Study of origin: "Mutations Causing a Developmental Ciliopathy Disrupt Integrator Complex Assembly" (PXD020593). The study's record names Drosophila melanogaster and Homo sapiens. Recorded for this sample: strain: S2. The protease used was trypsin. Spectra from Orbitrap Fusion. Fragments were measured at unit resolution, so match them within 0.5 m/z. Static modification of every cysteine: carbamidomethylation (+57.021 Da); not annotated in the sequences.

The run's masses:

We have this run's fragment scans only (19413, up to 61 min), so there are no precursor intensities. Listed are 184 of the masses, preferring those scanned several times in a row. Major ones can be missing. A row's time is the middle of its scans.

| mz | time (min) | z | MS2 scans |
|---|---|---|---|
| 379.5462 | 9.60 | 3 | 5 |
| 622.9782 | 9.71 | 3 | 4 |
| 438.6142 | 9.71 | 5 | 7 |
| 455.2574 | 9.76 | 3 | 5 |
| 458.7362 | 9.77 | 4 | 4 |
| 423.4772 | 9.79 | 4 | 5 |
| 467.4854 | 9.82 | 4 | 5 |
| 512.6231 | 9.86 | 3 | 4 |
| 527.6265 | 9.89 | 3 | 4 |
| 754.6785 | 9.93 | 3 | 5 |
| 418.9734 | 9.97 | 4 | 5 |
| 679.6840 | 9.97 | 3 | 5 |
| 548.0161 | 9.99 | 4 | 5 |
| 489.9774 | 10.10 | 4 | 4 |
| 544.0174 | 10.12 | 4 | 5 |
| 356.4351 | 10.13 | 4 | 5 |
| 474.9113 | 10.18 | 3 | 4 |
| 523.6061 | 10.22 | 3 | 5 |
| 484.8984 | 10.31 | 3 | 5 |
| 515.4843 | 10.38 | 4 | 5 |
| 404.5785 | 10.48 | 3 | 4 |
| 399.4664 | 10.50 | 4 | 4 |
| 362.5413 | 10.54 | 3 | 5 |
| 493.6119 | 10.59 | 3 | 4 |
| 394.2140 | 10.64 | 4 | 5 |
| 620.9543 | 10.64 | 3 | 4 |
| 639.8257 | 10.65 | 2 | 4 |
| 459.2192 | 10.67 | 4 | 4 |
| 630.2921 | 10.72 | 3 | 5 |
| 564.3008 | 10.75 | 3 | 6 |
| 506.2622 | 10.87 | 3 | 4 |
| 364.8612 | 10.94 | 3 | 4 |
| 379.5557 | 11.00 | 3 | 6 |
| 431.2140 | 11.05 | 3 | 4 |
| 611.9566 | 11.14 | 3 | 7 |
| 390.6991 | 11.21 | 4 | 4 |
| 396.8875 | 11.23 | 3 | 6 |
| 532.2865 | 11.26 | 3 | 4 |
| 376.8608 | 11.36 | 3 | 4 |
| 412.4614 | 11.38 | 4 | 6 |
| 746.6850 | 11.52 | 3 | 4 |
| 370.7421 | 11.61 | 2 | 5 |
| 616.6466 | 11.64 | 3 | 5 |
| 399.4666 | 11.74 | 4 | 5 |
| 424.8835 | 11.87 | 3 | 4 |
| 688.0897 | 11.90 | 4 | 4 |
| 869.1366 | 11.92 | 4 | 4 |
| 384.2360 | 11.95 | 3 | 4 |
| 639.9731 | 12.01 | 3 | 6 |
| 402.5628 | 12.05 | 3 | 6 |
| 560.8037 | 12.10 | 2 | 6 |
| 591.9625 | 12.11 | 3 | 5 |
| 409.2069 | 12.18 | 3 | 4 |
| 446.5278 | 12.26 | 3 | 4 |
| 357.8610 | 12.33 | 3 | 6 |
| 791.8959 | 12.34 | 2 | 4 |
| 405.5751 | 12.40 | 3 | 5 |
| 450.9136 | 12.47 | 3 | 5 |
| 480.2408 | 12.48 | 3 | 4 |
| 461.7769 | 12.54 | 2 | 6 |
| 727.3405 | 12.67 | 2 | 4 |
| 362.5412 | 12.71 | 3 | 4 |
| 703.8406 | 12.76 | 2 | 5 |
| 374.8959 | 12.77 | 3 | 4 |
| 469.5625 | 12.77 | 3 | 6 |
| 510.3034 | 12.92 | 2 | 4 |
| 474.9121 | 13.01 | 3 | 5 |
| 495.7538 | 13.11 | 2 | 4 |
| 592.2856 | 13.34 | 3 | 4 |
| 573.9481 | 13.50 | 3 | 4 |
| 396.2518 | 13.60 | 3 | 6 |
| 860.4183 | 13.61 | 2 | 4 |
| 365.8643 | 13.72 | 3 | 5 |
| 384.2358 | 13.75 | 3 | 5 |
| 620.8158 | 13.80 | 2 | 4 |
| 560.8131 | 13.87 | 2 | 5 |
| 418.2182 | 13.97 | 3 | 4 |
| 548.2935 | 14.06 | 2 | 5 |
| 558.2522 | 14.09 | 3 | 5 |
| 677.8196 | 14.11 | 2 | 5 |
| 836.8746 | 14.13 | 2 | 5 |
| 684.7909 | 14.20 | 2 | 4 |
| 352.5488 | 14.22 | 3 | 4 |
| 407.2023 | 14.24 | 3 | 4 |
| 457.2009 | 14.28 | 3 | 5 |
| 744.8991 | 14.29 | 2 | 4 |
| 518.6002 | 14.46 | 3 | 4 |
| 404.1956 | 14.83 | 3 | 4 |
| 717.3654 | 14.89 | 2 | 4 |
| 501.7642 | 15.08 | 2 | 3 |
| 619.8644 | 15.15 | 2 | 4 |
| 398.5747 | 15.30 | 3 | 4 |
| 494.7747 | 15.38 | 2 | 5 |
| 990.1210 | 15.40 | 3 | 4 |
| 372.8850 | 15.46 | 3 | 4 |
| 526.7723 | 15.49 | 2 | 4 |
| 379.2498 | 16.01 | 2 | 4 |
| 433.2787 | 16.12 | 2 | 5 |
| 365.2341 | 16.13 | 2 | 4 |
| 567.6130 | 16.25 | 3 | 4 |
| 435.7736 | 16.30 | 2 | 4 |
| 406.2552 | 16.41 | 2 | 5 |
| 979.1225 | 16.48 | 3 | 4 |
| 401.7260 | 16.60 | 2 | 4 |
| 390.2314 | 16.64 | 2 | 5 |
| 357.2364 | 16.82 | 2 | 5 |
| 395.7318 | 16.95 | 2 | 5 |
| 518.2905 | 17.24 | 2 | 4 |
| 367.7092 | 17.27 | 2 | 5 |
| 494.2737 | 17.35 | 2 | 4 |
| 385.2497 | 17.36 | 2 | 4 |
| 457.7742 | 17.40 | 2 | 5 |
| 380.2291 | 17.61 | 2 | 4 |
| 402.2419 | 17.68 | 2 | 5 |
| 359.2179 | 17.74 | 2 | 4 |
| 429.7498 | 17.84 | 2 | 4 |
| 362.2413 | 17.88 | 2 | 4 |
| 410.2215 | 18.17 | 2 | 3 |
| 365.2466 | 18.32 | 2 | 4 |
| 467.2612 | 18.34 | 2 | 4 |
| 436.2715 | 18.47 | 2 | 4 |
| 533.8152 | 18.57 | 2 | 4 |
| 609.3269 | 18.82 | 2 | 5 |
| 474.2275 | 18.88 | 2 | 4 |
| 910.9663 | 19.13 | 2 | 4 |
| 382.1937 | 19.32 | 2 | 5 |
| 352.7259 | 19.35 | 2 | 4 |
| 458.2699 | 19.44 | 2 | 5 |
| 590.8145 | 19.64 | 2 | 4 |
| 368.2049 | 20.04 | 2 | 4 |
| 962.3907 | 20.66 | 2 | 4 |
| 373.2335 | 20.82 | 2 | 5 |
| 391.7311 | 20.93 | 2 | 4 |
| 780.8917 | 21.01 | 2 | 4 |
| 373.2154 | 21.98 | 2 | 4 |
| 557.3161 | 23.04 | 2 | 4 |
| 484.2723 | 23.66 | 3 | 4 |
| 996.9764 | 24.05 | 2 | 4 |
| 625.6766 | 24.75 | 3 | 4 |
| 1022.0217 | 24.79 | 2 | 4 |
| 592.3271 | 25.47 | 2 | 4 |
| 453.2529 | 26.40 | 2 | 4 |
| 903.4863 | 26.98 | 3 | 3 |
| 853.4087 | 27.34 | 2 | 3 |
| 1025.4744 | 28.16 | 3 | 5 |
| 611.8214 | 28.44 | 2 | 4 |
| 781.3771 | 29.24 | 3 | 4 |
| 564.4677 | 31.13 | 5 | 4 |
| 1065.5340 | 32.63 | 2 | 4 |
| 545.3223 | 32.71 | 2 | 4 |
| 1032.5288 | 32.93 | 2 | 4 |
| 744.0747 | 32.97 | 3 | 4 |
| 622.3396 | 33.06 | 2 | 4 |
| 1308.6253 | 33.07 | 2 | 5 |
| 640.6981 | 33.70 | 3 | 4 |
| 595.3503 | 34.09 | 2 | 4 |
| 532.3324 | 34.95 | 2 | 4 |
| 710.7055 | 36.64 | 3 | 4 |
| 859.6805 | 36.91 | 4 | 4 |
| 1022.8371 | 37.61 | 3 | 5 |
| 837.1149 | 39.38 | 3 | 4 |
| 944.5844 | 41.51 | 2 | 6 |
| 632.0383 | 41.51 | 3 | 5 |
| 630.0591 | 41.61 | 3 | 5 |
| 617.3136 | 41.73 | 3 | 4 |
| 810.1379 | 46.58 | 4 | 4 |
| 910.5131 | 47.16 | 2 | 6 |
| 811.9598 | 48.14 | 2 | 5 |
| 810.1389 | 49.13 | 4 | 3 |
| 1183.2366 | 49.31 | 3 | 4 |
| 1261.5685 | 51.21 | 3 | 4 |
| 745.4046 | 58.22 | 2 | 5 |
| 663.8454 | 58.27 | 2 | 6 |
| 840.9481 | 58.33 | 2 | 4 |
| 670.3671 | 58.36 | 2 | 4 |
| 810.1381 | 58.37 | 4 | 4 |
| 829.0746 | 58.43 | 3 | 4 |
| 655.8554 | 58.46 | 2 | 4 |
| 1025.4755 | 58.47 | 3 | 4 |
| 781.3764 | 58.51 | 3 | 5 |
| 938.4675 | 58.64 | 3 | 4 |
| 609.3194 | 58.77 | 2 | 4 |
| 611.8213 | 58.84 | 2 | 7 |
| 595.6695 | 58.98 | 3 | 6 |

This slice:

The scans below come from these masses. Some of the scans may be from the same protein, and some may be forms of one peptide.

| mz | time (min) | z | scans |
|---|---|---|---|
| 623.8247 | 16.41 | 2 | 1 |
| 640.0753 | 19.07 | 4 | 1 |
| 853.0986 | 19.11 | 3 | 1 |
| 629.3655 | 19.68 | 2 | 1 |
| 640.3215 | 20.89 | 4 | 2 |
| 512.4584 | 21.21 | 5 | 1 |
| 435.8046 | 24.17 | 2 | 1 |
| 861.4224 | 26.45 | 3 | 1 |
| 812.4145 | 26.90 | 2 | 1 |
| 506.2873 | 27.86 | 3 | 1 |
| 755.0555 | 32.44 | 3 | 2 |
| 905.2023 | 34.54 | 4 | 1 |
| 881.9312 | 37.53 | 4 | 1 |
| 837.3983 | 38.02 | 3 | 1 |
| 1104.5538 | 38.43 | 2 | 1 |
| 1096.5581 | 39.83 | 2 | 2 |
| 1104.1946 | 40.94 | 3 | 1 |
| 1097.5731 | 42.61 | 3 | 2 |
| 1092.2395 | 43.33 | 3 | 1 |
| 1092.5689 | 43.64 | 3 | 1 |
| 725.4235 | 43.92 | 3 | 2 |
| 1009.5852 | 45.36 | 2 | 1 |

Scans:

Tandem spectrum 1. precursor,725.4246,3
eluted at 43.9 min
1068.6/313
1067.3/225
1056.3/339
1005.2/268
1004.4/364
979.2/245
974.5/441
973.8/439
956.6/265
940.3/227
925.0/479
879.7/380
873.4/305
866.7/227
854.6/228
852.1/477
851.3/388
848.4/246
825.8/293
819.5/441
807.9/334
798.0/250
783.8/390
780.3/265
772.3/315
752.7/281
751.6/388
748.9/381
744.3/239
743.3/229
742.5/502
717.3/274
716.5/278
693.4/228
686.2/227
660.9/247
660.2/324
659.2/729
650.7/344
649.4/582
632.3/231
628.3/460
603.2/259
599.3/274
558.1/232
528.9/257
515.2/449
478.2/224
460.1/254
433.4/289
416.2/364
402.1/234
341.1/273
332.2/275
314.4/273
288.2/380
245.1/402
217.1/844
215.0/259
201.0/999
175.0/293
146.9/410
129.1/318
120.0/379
Match: DIPFSIANTFDVLLLVIKR (near certain, 99%)
From: Integrator complex subunit 1 (IntS1, Q9W1C5)
Peak annotations:
175.0,y1
416.2,y3
515.2,y4
628.3,y5
854.6,y7
1068.6,y9
659.2,y11(2+)
751.6,y13(2+)
807.9,y14(2+)
851.3,y15(2+)
925.0,y16(2+)
973.8,y17(2+)
649.4,y17(3+)
744.3,b7
660.9,b12(2+)
599.3,y10-H2O(2+)
201.0,a2
120.0,imm F

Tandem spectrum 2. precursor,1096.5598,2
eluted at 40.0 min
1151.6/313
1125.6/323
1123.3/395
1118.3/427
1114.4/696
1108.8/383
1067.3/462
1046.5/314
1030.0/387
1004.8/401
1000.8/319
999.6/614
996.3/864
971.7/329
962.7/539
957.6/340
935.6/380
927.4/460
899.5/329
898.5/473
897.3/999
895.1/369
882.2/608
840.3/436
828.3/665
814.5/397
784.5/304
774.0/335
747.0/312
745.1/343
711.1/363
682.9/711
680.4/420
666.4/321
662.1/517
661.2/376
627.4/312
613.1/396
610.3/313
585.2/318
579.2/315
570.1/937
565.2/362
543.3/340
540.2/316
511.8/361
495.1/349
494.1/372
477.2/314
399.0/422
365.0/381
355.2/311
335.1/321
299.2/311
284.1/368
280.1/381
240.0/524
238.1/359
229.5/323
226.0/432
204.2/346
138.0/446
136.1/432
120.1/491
Match: ADVVNAITEVLAVGCSVTMSR (very likely, 90%)
From: Integrator complex subunit 1 (IntS1, Q9W1C5)
Peak annotations:
494.1,y4
680.4,y6
840.3,y7
897.3,y8
996.3,y9
1067.3,y10
570.1,b6
784.5,b8
1125.6,b11
898.5,y8 isotope

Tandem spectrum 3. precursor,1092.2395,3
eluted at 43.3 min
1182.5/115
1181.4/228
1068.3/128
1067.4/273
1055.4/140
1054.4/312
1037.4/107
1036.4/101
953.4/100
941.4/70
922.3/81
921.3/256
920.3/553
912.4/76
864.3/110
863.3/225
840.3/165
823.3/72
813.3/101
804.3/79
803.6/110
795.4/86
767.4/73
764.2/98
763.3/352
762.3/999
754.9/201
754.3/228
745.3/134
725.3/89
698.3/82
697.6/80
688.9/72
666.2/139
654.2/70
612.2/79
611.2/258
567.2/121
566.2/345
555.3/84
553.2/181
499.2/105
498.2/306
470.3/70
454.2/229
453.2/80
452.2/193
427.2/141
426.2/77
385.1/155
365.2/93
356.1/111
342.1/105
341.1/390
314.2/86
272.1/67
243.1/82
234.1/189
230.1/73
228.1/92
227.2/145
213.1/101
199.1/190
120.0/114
Match: LIEAALNDLTPDQIVLFVQNFGTPVNSMSK (near certain, 99%)
From: Integrator complex subunit 1 (IntS1, Q9W1C5)
Peak annotations:
234.1,y2
365.2,y3
452.2,y4
566.2,y5
762.3,y7
863.3,y8
920.3,y9
1067.4,y10
1181.4,y11
941.4,y17(2+)
356.1,b3
427.2,b4
498.2,b5
611.2,b6
725.3,b7
840.3,b8
953.4,b9
1054.4,b10
804.3,b15(2+)
823.3,b8-NH3
1036.4,b10-H2O
1037.4,b10-NH3
199.1,a2
470.3,a5
120.0,imm F
453.2,y4 isotope
499.2,b5 isotope
567.2,y5 isotope
612.2,b6 isotope
763.3,y7 isotope
864.3,y8 isotope
921.3,y9 isotope
1055.4,b10 isotope
1068.3,y10 isotope
1182.5,y11 isotope

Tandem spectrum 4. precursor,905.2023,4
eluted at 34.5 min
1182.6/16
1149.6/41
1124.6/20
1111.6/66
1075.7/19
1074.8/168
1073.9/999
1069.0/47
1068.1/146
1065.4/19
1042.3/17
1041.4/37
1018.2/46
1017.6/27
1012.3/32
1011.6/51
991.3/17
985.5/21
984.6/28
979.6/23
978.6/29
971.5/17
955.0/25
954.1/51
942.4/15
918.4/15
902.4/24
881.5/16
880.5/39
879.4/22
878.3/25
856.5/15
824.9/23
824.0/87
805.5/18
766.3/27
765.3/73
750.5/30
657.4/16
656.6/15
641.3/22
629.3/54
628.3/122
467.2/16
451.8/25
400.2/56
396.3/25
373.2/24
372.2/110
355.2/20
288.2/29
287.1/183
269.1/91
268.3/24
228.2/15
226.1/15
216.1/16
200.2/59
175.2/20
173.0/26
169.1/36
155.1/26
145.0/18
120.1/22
Match: ATNIPAVQANKFDIIDFLFSMSEYHHPENIR (near certain, 99%)
From: Integrator complex subunit 1 (IntS1, Q9W1C5)
Peak annotations:
175.2,y1
628.3,y5
765.3,y6
902.4,y7
451.8,y7(2+)
641.3,y10(2+)
824.0,y13(2+)
954.1,y15(2+)
1068.1,y17(2+)
1073.9,y27(3+)
173.0,b2
287.1,b3
400.2,b4
155.1,b2-H2O
269.1,b3-H2O
372.2,a4
120.1,imm F
629.3,y5 isotope
766.3,y6 isotope

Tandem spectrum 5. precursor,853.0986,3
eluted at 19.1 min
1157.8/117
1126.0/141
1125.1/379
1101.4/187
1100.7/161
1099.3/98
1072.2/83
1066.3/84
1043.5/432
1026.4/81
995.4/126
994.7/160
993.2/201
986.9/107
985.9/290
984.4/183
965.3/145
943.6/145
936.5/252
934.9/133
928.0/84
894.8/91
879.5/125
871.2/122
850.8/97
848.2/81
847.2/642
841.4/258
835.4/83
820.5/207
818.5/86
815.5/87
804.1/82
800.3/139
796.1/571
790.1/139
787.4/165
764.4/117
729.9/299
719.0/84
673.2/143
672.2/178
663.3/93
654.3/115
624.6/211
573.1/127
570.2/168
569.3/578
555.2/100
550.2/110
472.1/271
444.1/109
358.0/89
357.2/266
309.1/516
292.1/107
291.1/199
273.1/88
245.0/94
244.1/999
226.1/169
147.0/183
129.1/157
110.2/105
Match: NGHYTVQALDLHSHSQTVPDLPK (near certain, 99%)
From: Integrator complex subunit 1 (IntS1, Q9W1C5)
Peak annotations:
147.0,y1
244.1,y2
357.2,y3
569.3,y5
729.9,y13(2+)
943.6,y17(2+)
993.2,y18(2+)
1125.1,y20(2+)
796.1,y21(3+)
309.1,b3
573.1,b5
672.2,b6
800.3,b7
550.2,b10(2+)
719.0,b13(2+)
894.8,b16(2+)
995.4,b18(2+)
1101.4,b20(2+)
1157.8,b21(2+)
226.1,y2-H2O
291.1,b3-H2O
555.2,b5-H2O
936.5,b17-H2O(2+)
444.1,a4
472.1,b4 or y4
787.4,y14(2+) or b14(2+)
879.5,y16(2+) or y8-H2O
984.4,b9 or y9
1043.5,y19(2+) or b19(2+)
847.2,parent-H2O(3+)
358.0,y3 isotope
570.2,y5 isotope

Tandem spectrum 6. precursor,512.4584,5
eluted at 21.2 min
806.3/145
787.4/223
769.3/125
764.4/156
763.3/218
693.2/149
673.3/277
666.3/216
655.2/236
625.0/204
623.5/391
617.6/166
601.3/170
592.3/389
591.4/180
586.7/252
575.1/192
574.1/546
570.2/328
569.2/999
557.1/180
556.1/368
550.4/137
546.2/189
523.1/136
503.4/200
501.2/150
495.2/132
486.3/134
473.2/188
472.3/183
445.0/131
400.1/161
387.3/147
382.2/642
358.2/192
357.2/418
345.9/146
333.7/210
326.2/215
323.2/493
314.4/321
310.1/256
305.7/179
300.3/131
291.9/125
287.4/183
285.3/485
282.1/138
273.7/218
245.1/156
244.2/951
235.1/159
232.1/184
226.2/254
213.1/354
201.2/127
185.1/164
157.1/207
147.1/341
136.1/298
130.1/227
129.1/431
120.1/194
Compared with scan 5, this peptide measures about 0.98 Da heavier. Shared peaks include scan 5's y1, y2, y3 and y5.
Match: N[Deamidated]GHYTVQALDLHSHSQTVPDLPK (near certain, 98%)
From: Integrator complex subunit 1 (IntS1, Q9W1C5)
Peak annotations:
147.1,y1
244.2,y2
357.2,y3
472.3,y4
569.2,y5
285.3,y5(2+)
769.3,y7
787.4,y14(2+)
310.1,b3
473.2,b4
574.1,b5
673.3,b6
129.1,y1-H2O
226.2,y2-H2O
282.1,a3
546.2,a5
136.1,imm Y
570.2,y5 isotope
575.1,b5 isotope

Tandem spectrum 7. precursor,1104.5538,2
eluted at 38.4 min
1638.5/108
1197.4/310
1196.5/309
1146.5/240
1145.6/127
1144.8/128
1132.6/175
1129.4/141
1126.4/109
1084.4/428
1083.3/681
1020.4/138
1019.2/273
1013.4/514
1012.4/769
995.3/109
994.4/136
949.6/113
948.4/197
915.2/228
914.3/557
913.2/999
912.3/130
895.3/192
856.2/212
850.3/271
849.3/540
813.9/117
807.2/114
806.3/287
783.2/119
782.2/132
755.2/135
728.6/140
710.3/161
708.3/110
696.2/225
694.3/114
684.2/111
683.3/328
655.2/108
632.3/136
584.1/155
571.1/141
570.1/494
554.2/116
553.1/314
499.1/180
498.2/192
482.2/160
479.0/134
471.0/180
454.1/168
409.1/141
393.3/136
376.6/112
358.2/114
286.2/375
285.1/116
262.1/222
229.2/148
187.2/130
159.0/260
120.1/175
Against scan 2, the neutral mass is about 15.99 Da heavier. The peaks in common include that scan's b6. Shifted by that mass: that scan's y6 to 696.2, y7 to 856.2, y8 to 913.2, y10 to 1083.3.
Match: ADVVNAITEVLAVGCSVTM[Oxidation]SR (near certain, 99%)
From: Integrator complex subunit 1 (IntS1, Q9W1C5)
Peak annotations:
262.1,y2
409.1,y3
696.2,y6
856.2,y7
913.2,y8
1083.3,y10
1196.5,y11
912.3,y17(2+)
286.2,b3
499.1,b5
570.1,b6
683.3,b7
482.2,b5-NH3
553.1,b6-NH3
994.4,b10-H2O
159.0,a2
655.2,a7
895.3,b9-H2O or y8-H2O
1012.4,y9 or b10
554.2,b6-NH3 isotope
571.1,b6 isotope
684.2,b7 isotope
914.3,y8 isotope
1084.4,y10 isotope

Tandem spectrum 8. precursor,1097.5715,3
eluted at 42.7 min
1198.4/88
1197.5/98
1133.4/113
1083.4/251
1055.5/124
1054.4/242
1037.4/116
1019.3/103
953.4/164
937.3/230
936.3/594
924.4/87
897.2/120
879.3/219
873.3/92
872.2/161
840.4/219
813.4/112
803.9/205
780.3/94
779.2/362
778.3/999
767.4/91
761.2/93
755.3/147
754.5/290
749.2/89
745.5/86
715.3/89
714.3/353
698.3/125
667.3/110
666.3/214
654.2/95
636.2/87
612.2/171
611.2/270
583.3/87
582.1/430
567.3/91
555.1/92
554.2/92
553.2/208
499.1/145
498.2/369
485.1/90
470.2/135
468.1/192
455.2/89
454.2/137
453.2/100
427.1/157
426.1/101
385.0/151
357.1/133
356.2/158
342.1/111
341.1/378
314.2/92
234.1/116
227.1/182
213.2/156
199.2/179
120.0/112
Relative to scan 3, this peptide measures about 16.00 Da heavier. The peaks in common include scan 3's b4, b5, b6, b8, b9, b10, b15(2+) and y2. Shifted by that mass: that scan's y4 to 468.1, y5 to 582.1, y7 to 778.3, y8 to 879.3, y9 to 936.3.
Match: LIEAALNDLTPDQIVLFVQNFGTPVNSM[Oxidation]SK (near certain, 99%)
From: Integrator complex subunit 1 (IntS1, Q9W1C5)
Peak annotations:
234.1,y2
468.1,y4
582.1,y5
341.1,y6(2+)
778.3,y7
879.3,y8
936.3,y9
1083.4,y10
1197.5,y11
227.1,b2
356.2,b3
427.1,b4
498.2,b5
611.2,b6
840.4,b8
953.4,b9
1054.4,b10
803.9,b15(2+)
761.2,y7-NH3
1037.4,b10-NH3
470.2,a5
120.0,imm F
499.1,b5 isotope
779.2,y7 isotope
937.3,y9 isotope
1055.5,b10 isotope
1198.4,y11 isotope

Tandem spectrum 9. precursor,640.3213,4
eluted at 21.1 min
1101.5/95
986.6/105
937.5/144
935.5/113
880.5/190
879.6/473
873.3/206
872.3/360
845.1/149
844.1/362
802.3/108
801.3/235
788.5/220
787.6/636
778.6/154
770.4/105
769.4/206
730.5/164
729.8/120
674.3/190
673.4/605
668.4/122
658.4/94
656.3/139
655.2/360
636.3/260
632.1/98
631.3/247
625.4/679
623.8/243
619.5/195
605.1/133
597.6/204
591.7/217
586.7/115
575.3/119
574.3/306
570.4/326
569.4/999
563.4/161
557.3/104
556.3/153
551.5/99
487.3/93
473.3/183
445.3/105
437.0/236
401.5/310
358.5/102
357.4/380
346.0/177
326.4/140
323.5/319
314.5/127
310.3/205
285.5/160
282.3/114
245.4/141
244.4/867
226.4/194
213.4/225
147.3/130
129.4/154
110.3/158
The same neutral mass as scan 6, at another charge and at about the same time. Recurring here: scan 6's b5, y1, y2, y3, y5, y5(2+), y7 and y14(2+).
Match: N[Deamidated]GHYTVQALDLHSHSQTVPDLPK (very likely, 90%)
From: Integrator complex subunit 1 (IntS1, Q9W1C5)
Peak annotations:
147.3,y1
244.4,y2
357.4,y3
569.4,y5
285.5,y5(2+)
668.4,y6
769.4,y7
605.1,y11(2+)
487.3,y13(3+)
787.6,y14(2+)
844.1,y15(2+)
563.4,y15(3+)
879.6,y16(2+)
310.3,b3
473.3,b4
574.3,b5
801.3,b7
401.5,b7(2+)
872.3,b8
437.0,b8(2+)
597.6,b16(3+)
631.3,b17(3+)
1101.5,b20(2+)
556.3,b5-H2O
282.3,a3
673.4,b6 or y12(2+)
636.3,parent-H2O(4+)
110.3,imm H
358.5,y3 isotope
570.4,y5 isotope
575.3,b5 isotope
770.4,y7 isotope
802.3,b7 isotope
873.3,b8 isotope

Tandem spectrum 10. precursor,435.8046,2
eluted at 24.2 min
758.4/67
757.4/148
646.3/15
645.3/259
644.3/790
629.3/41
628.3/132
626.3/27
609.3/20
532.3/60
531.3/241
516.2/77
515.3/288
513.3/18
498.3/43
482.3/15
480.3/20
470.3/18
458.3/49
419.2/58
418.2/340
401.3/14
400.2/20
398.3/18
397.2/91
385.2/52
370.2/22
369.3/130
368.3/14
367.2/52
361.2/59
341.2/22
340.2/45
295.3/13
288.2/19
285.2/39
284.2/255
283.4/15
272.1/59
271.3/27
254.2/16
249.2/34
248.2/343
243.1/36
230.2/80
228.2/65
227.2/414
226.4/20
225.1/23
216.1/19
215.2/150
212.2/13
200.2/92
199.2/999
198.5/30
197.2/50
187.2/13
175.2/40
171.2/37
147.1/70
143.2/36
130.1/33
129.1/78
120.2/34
Match: IILIGITK (near certain, 99%)
From: Integrator complex subunit 1 (IntS1, Q9W1C5)
Peak annotations:
147.1,y1
248.2,y2
361.2,y3
418.2,y4
531.3,y5
644.3,y6
757.4,y7
227.2,b2
340.2,b3
129.1,y1-H2O
230.2,y2-H2O
626.3,y6-H2O
199.2,a2
419.2,y4 isotope
532.3,y5 isotope
645.3,y6 isotope
758.4,y7 isotope

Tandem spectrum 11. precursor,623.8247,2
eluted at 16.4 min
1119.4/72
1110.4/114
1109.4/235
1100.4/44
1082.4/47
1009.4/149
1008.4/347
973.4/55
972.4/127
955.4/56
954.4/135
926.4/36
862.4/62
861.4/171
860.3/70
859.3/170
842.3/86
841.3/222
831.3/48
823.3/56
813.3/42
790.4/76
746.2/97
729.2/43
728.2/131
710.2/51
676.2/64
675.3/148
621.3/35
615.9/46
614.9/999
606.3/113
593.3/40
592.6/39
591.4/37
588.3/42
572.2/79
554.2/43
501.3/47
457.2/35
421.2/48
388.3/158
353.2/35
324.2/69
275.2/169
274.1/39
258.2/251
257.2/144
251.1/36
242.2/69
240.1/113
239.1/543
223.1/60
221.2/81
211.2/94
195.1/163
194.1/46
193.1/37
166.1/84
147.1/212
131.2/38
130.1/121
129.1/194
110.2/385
Match: HTFADSSLLQK (near certain, 99%)
From: Integrator complex subunit 1 (IntS1, Q9W1C5)
Peak annotations:
147.1,y1
275.2,y2
388.3,y3
501.3,y4
588.3,y5
675.3,y6
790.4,y7
861.4,y8
1008.4,y9
1109.4,y10
239.1,b2
457.2,b4
572.2,b5
746.2,b7
859.3,b8
972.4,b9
1100.4,b10
258.2,y2-NH3
554.2,b5-H2O
728.2,b7-H2O
841.3,b8-H2O
954.4,b9-H2O
1082.4,b10-H2O
211.2,a2
831.3,a8
614.9,parent-H2O(2+)
676.2,y6 isotope
729.2,b7-H2O isotope
842.3,b8-H2O isotope
860.3,b8 isotope
862.4,y8 isotope
955.4,b9-H2O isotope
973.4,b9 isotope
1009.4,y9 isotope
1110.4,y10 isotope

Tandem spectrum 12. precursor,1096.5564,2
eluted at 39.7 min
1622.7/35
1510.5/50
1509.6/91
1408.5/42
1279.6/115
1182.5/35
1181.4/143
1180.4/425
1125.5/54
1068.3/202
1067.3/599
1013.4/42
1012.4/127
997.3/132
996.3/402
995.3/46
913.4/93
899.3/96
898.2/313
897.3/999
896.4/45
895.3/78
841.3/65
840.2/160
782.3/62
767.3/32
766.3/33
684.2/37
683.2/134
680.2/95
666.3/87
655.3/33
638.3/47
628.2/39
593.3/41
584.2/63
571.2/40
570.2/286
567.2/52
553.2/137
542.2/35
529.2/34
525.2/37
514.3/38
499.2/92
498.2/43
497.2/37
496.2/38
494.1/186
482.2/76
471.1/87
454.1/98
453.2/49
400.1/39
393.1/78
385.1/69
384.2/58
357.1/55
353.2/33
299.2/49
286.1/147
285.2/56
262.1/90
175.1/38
Same precursor as scan 2 and at about the same time. Recurring here: scan 2's b6, b11, y4, y6, y7, y8, y9 and y10.
Match: ADVVNAITEVLAVGCSVTMSR (near certain, 99%)
From: Integrator complex subunit 1 (IntS1, Q9W1C5)
Peak annotations:
175.1,y1
262.1,y2
393.1,y3
494.1,y4
593.3,y5
680.2,y6
840.2,y7
897.3,y8
996.3,y9
1067.3,y10
1180.4,y11
1279.6,y12
1408.5,y13
1509.6,y14
1622.7,y15
286.1,b3
385.1,b4
499.2,b5
570.2,b6
683.2,b7
913.4,b9
1012.4,b10
1125.5,b11
525.2,y10-H2O(2+)
482.2,b5-NH3
553.2,b6-NH3
666.3,b7-NH3
766.3,b8-H2O
895.3,b9-H2O
995.3,b10-NH3
357.1,a4
471.1,a5
542.2,a6
655.3,a7
571.2,b6 isotope
684.2,b7 isotope
841.3,y7 isotope
898.2,y8 isotope
997.3,y9 isotope
1013.4,b10 isotope
1068.3,y10 isotope
1181.4,y11 isotope
1510.5,y14 isotope

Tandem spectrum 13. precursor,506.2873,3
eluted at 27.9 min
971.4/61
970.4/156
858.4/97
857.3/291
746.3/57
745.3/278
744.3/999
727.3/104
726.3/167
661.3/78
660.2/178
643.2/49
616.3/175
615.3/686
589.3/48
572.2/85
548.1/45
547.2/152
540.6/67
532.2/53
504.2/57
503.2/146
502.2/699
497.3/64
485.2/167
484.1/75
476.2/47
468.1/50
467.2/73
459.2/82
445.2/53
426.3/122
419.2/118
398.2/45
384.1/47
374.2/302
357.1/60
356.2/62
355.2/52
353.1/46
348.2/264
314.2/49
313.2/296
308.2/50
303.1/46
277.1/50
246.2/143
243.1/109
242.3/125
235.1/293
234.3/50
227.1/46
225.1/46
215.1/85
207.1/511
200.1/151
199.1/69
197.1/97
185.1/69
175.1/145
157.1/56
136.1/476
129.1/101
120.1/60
Match: AYLAQLIEIQQAR (near certain, 99%)
From: Integrator complex subunit 1 (IntS1, Q9W1C5)
Peak annotations:
175.1,y1
246.2,y2
374.2,y3
502.2,y4
615.3,y5
308.2,y5(2+)
744.3,y6
857.3,y7
970.4,y8
235.1,b2
348.2,b3
419.2,b4
547.2,b5
660.2,b6
572.2,b10(2+)
157.1,y1-H2O
356.2,y3-H2O
484.1,y4-H2O
485.2,y4-NH3
726.3,y6-H2O
207.1,a2
136.1,imm Y
503.2,y4 isotope
548.1,b5 isotope
616.3,y5 isotope
661.3,b6 isotope
727.3,y6-H2O isotope
745.3,y6 isotope
858.4,y7 isotope
971.4,y8 isotope

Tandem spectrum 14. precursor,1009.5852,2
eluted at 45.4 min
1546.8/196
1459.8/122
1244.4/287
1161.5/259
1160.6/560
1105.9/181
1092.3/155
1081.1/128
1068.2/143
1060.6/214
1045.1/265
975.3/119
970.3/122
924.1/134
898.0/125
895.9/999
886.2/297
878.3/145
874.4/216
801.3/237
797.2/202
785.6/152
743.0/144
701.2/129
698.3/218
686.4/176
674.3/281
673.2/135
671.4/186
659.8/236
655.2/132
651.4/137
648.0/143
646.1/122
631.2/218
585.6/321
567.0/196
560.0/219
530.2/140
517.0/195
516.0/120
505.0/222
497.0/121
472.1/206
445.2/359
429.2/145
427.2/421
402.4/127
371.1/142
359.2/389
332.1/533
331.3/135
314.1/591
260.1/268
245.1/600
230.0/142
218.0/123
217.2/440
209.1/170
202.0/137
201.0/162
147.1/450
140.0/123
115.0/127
Compared with scan 1, this peptide measures about 156.10 Da lighter. Moved by the same mass, divided by the ion's charge: that scan's y3 to 260.1 (y2 here), y4 to 359.2 (y3 here), y5 to 472.1 (y4 here), y7 to 698.3 (y6 here), y17(2+) to 895.9 (y16(2+) here).
Match: DIPFSIANTFDVLLLVIK (near certain, 99%)
From: Integrator complex subunit 1 (IntS1, Q9W1C5)
Peak annotations:
147.1,y1
260.1,y2
359.2,y3
472.1,y4
585.6,y5
698.3,y6
530.2,y9(2+)
1160.6,y10
895.9,y16(2+)
560.0,b5
673.2,b6
1546.8,b14
655.2,b6-H2O
201.0,a2
445.2,a4
1161.5,y10 isotope

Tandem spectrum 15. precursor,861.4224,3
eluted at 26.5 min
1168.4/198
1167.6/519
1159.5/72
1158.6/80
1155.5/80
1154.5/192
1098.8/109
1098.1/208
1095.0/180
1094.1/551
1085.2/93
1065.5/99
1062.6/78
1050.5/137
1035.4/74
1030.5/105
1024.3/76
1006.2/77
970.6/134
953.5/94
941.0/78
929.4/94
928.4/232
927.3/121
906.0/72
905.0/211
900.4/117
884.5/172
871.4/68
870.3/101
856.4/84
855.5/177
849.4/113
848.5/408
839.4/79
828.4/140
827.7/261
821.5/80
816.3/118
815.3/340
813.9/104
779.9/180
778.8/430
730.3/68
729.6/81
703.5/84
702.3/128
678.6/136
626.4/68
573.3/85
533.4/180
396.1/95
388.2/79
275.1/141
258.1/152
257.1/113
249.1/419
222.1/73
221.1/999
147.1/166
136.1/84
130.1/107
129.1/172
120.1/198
Match: TFFSCMLHSDKYHILENALQK (near certain, 99%)
From: Integrator complex subunit 1 (IntS1, Q9W1C5)
Peak annotations:
147.1,y1
275.1,y2
388.2,y3
573.3,y5
702.3,y6
815.3,y7
928.4,y8
1065.5,y9
533.4,y9(2+)
848.5,y14(2+)
905.0,y15(2+)
970.6,y16(2+)
1050.5,y17(2+)
1094.1,y18(2+)
729.6,y18(3+)
1167.6,y19(2+)
778.8,y19(3+)
249.1,b2
396.1,b3
1024.3,b8
884.5,b14(2+)
941.0,b15(2+)
1062.6,b17(2+)
1098.1,b18(2+)
1154.5,b19(2+)
129.1,y1-H2O
257.1,y2-H2O
258.1,y2-NH3
839.4,y14-H2O(2+)
1158.6,y19-H2O(2+)
221.1,a2
827.7,b13(2+) or y20(3+)
855.5,parent-H2O(3+)
120.1,imm F
136.1,imm Y
816.3,y7 isotope
929.4,y8 isotope

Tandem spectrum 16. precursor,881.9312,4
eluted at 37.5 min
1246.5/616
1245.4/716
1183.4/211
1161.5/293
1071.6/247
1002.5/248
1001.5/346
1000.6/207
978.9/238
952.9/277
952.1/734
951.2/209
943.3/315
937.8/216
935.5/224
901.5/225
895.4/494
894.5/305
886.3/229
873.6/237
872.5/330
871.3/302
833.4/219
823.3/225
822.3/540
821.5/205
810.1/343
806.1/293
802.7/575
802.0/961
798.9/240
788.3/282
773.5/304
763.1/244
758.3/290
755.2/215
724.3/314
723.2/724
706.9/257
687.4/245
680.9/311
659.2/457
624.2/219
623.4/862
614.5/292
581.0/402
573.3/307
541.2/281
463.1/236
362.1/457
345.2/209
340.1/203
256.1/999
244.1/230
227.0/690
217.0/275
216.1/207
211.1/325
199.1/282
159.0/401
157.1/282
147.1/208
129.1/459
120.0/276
Match: SKSDQLFHNGLFIDWLSEMDPEIVSTQLM[Oxidation]K (near certain, 99%)
From: Integrator complex subunit 1 (IntS1, Q9W1C5)
Peak annotations:
147.1,y1
723.2,y6
362.1,y6(2+)
822.3,y7
935.5,y8
1161.5,y10
216.1,b2
659.2,b6
806.1,b7
943.3,b8
614.5,b11(2+)
802.0,b14(2+)
895.4,b15(2+)
951.2,b16(2+)
706.9,b18(3+)
129.1,y1-H2O
199.1,b2-NH3
788.3,b7-H2O
120.0,imm F
159.0,imm W
724.3,y6 isotope
823.3,y7 isotope

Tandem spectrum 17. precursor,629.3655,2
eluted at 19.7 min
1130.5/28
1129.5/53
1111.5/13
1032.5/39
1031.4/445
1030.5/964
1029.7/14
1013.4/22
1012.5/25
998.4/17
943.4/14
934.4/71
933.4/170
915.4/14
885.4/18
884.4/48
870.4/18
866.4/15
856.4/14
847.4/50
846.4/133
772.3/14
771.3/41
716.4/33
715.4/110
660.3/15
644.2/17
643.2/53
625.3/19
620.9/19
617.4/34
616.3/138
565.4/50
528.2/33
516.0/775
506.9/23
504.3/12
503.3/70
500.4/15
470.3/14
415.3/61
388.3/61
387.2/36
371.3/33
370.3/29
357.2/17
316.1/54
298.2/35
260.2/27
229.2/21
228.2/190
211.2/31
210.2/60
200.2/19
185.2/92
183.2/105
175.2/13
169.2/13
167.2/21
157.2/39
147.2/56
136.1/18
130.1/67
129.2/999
Match: KVPSMVLDQLK (near certain, 99%)
From: Integrator complex subunit 1 (IntS1, Q9W1C5)
Peak annotations:
147.2,y1
260.2,y2
388.3,y3
503.3,y4
616.3,y5
715.4,y6
846.4,y7
933.4,y8
1030.5,y9
516.0,y9(2+)
1129.5,y10
565.4,y10(2+)
228.2,b2
371.3,y3-NH3
1012.5,y9-H2O
210.2,b2-H2O
504.3,y4 isotope
617.4,y5 isotope
716.4,y6 isotope
847.4,y7 isotope
934.4,y8 isotope
1031.4,y9 isotope
1130.5,y10 isotope

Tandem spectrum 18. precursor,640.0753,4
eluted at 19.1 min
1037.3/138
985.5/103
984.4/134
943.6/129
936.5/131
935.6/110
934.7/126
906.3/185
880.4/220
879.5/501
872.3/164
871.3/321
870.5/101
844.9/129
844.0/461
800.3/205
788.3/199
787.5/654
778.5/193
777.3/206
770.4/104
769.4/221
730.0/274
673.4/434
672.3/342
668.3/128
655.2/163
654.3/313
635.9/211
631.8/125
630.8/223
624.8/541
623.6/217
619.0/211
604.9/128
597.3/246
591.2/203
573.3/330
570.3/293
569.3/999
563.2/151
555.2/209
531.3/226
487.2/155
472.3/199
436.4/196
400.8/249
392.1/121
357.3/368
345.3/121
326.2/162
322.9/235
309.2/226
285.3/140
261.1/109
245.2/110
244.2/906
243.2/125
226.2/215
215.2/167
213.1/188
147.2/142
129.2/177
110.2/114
The same neutral mass as scan 5, at another charge and at about the same time. Shared peaks include scan 5's b6, b7, y1, y2, y3, y5, y13(2+) and y17(2+).
Match: NGHYTVQALDLHSHSQTVPDLPK (near certain, 99%)
From: Integrator complex subunit 1 (IntS1, Q9W1C5)
Peak annotations:
147.2,y1
244.2,y2
357.3,y3
569.3,y5
285.3,y5(2+)
668.3,y6
769.4,y7
604.9,y11(2+)
673.4,y12(2+)
730.0,y13(2+)
487.2,y13(3+)
844.0,y15(2+)
563.2,y15(3+)
879.5,y16(2+)
943.6,y17(2+)
309.2,b3
573.3,b5
672.3,b6
800.3,b7
400.8,b7(2+)
871.3,b8
436.4,b8(2+)
129.2,y1-H2O
226.2,y2-H2O
555.2,b5-H2O
654.3,b6-H2O
472.3,y4 or b4
787.5,y14(2+) or b14(2+)
984.4,b9 or y9
635.9,parent-H2O(4+)
110.2,imm H
570.3,y5 isotope
655.2,b6-H2O isotope
770.4,y7 isotope
872.3,b8 isotope

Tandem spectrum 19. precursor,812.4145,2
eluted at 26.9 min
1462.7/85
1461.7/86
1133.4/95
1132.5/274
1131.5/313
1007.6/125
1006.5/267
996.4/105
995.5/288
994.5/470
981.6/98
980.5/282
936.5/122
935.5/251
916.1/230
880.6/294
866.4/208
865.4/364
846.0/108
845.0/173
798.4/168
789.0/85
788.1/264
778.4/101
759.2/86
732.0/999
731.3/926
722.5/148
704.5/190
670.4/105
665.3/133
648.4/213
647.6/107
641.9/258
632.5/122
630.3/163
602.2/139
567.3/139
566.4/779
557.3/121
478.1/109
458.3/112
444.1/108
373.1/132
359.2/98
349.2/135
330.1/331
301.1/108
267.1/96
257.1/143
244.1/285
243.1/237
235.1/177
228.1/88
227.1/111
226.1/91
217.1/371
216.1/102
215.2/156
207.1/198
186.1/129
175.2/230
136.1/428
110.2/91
Match: SELYHESLVFMLR (near certain, 99%)
From: Integrator complex subunit 1 (IntS1, Q9W1C5)
Peak annotations:
175.2,y1
665.3,y5
778.4,y6
865.4,y7
994.5,y8
1131.5,y9
704.5,y11(2+)
217.1,b2
330.1,b3
630.3,b5
759.2,b6
602.2,a5
731.3,a6
566.4,y4 or y9(2+)
136.1,imm Y
866.4,y7 isotope
995.5,y8 isotope
1132.5,y9 isotope

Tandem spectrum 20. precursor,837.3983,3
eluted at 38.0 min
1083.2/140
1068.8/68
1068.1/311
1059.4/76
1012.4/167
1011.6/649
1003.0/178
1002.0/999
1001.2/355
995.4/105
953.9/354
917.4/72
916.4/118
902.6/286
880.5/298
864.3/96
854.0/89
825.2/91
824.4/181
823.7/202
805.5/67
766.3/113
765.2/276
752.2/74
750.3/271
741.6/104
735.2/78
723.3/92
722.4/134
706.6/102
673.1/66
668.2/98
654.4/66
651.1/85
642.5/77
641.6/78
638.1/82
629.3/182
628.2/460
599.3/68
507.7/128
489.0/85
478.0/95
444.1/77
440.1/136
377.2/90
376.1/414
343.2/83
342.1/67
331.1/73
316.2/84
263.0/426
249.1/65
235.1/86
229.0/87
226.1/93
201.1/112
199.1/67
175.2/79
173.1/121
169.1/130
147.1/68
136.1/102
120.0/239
Against scan 4, the neutral mass is about 1107.61 Da lighter. Recurring here: that scan's y1, y5, y6, y7, y10(2+), y13(2+), y15(2+) and y17(2+).
Match: FDIIDFLFSMSEYHHPENIR (near certain, 99%)
From: Integrator complex subunit 1 (IntS1, Q9W1C5)
Peak annotations:
175.2,y1
628.2,y5
765.2,y6
902.6,y7
641.6,y10(2+)
823.7,y13(2+)
880.5,y14(2+)
953.9,y15(2+)
1068.1,y17(2+)
263.0,b2
376.1,b3
235.1,a2
750.3,y12(2+) or y18(3+)
864.3,b7 or b14-H2O(2+)
1011.6,y16(2+) or b8
120.0,imm F
136.1,imm Y
377.2,b3 isotope
629.3,y5 isotope
766.3,y6 isotope

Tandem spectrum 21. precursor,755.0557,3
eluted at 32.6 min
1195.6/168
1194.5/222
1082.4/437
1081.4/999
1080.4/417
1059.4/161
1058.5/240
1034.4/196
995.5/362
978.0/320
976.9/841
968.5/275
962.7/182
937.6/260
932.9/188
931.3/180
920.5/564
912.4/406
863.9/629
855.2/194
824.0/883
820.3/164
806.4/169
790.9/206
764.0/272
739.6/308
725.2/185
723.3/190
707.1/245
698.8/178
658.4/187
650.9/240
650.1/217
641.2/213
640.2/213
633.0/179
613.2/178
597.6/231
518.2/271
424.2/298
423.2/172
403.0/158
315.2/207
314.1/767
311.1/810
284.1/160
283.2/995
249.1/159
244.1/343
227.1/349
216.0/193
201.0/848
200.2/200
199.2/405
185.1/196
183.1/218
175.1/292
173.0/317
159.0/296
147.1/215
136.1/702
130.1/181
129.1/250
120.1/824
Match: FYLLSLINHQTNWDTIER (near certain, 99%)
From: Integrator complex subunit 1 (IntS1, Q9W1C5)
Peak annotations:
175.1,y1
518.2,y4
633.0,y5
1034.4,y8
650.1,y10(2+)
707.1,y11(2+)
764.0,y12(2+)
820.3,y13(2+)
863.9,y14(2+)
920.5,y15(2+)
976.9,y16(2+)
1058.5,y17(2+)
311.1,b2
424.2,b3
723.3,b12(2+)
283.2,a2
120.1,imm F
136.1,imm Y
159.0,imm W

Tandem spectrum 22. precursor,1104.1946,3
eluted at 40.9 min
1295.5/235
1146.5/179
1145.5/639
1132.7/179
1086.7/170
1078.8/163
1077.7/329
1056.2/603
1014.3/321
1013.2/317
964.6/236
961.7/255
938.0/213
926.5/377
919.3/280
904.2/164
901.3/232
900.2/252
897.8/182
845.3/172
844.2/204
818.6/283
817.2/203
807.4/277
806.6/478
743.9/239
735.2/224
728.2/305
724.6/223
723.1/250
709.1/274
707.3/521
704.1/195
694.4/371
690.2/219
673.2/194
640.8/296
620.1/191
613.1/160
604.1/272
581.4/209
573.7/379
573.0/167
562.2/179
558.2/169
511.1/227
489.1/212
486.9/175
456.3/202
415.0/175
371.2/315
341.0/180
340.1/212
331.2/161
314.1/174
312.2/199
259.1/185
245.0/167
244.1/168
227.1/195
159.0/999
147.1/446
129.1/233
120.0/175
Match: SDQLFHN[Deamidated]GLFIDWLSEM[Oxidation]DPEIVSTQLMK (likely, 80%) / other (long shot, 20%)
From: Integrator complex subunit 1 (IntS1, Q9W1C5), if the peptide is right
Peak annotations:
147.1,y1
620.1,y5
707.3,y6
806.6,y7
919.3,y8
1145.5,y10
331.2,b3
728.2,b6
900.2,b8
1013.2,b9
844.2,b14(2+)
690.2,y6-NH3
120.0,imm F
159.0,imm W
1146.5,y10 isotope

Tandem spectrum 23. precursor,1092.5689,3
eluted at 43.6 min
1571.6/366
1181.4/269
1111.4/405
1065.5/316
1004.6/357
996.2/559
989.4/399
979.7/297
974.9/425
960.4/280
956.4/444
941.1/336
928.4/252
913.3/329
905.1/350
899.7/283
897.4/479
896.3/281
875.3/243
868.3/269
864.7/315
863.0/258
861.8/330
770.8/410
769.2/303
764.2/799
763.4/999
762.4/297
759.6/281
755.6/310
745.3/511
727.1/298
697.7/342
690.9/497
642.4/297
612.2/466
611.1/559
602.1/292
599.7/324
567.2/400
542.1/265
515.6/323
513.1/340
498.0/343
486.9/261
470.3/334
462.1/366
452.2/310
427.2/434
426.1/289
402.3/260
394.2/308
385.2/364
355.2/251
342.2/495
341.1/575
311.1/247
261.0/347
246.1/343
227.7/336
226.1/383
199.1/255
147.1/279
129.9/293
Against scan 8, the neutral mass is about 15.01 Da lighter. Shared peaks include scan 8's b4. Moved by the same mass: that scan's y5 to 567.2, y7 to 763.4.
Match: LIEAALNDLTPDQIVLFVQNFGTPVN[Deamidated]SMSK (likely, 70%) / other (long shot, 30%)
From: Integrator complex subunit 1 (IntS1, Q9W1C5), if the peptide is right
Peak annotations:
147.1,y1
452.2,y4
567.2,y5
763.4,y7
1111.4,y20(2+)
427.2,b4
129.9,y1-NH3
199.1,a2

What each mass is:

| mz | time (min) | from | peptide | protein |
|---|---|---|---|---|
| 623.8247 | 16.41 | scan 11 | HTFADSSLLQK | IntS1 |
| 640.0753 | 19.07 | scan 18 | NGHYTVQALDLHSHSQTVPDLPK | IntS1 |
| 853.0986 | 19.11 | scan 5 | NGHYTVQALDLHSHSQTVPDLPK | IntS1 |
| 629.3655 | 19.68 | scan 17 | KVPSMVLDQLK | IntS1 |
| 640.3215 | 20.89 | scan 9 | N[Deamidated]GHYTVQALDLHSHSQTVPDLPK | IntS1 |
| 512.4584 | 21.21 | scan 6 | N[Deamidated]GHYTVQALDLHSHSQTVPDLPK | IntS1 |
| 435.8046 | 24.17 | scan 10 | IILIGITK | IntS1 |
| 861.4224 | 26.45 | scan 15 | TFFSCMLHSDKYHILENALQK | IntS1 |
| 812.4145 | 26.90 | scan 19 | SELYHESLVFMLR | IntS1 |
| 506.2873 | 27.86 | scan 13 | AYLAQLIEIQQAR | IntS1 |
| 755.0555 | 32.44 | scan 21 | FYLLSLINHQTNWDTIER | IntS1 |
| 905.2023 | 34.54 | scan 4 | ATNIPAVQANKFDIIDFLFSMSEYHHPENIR | IntS1 |
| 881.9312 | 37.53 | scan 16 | SKSDQLFHNGLFIDWLSEMDPEIVSTQLM[Oxidation]K | IntS1 |
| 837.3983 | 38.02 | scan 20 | FDIIDFLFSMSEYHHPENIR | IntS1 |
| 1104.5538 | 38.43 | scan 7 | ADVVNAITEVLAVGCSVTM[Oxidation]SR | IntS1 |
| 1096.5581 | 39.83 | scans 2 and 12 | ADVVNAITEVLAVGCSVTMSR | IntS1 |
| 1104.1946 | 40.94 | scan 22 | SDQLFHN[Deamidated]GLFIDWLSEM[Oxidation]DPEIVSTQLMK (uncertain) | IntS1, if the peptide is right |
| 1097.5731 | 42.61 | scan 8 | LIEAALNDLTPDQIVLFVQNFGTPVNSM[Oxidation]SK | IntS1 |
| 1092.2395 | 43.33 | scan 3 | LIEAALNDLTPDQIVLFVQNFGTPVNSMSK | IntS1 |
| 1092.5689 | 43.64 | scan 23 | LIEAALNDLTPDQIVLFVQNFGTPVN[Deamidated]SMSK (uncertain) | IntS1, if the peptide is right |
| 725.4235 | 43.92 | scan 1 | DIPFSIANTFDVLLLVIKR | IntS1 |
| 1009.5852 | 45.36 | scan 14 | DIPFSIANTFDVLLLVIK | IntS1 |

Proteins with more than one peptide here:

- Scans 1, 2, 3, 4, 5, 6, 7, 8, 9, 10, 11, 12, 13, 14, 15, 16, 17, 18, 19, 20 and 21: 15 peptides of Integrator complex subunit 1 (IntS1, Q9W1C5). These scans cover residues 636-662, 668-698, 814-824, 1163-1192, 1216-1228, 1232-1254, 1323-1343, 1351-1371, 1378-1401, 1443-1472 and 1486-1503 of its 2053 residues. Scans 22 and 23 may belong here too.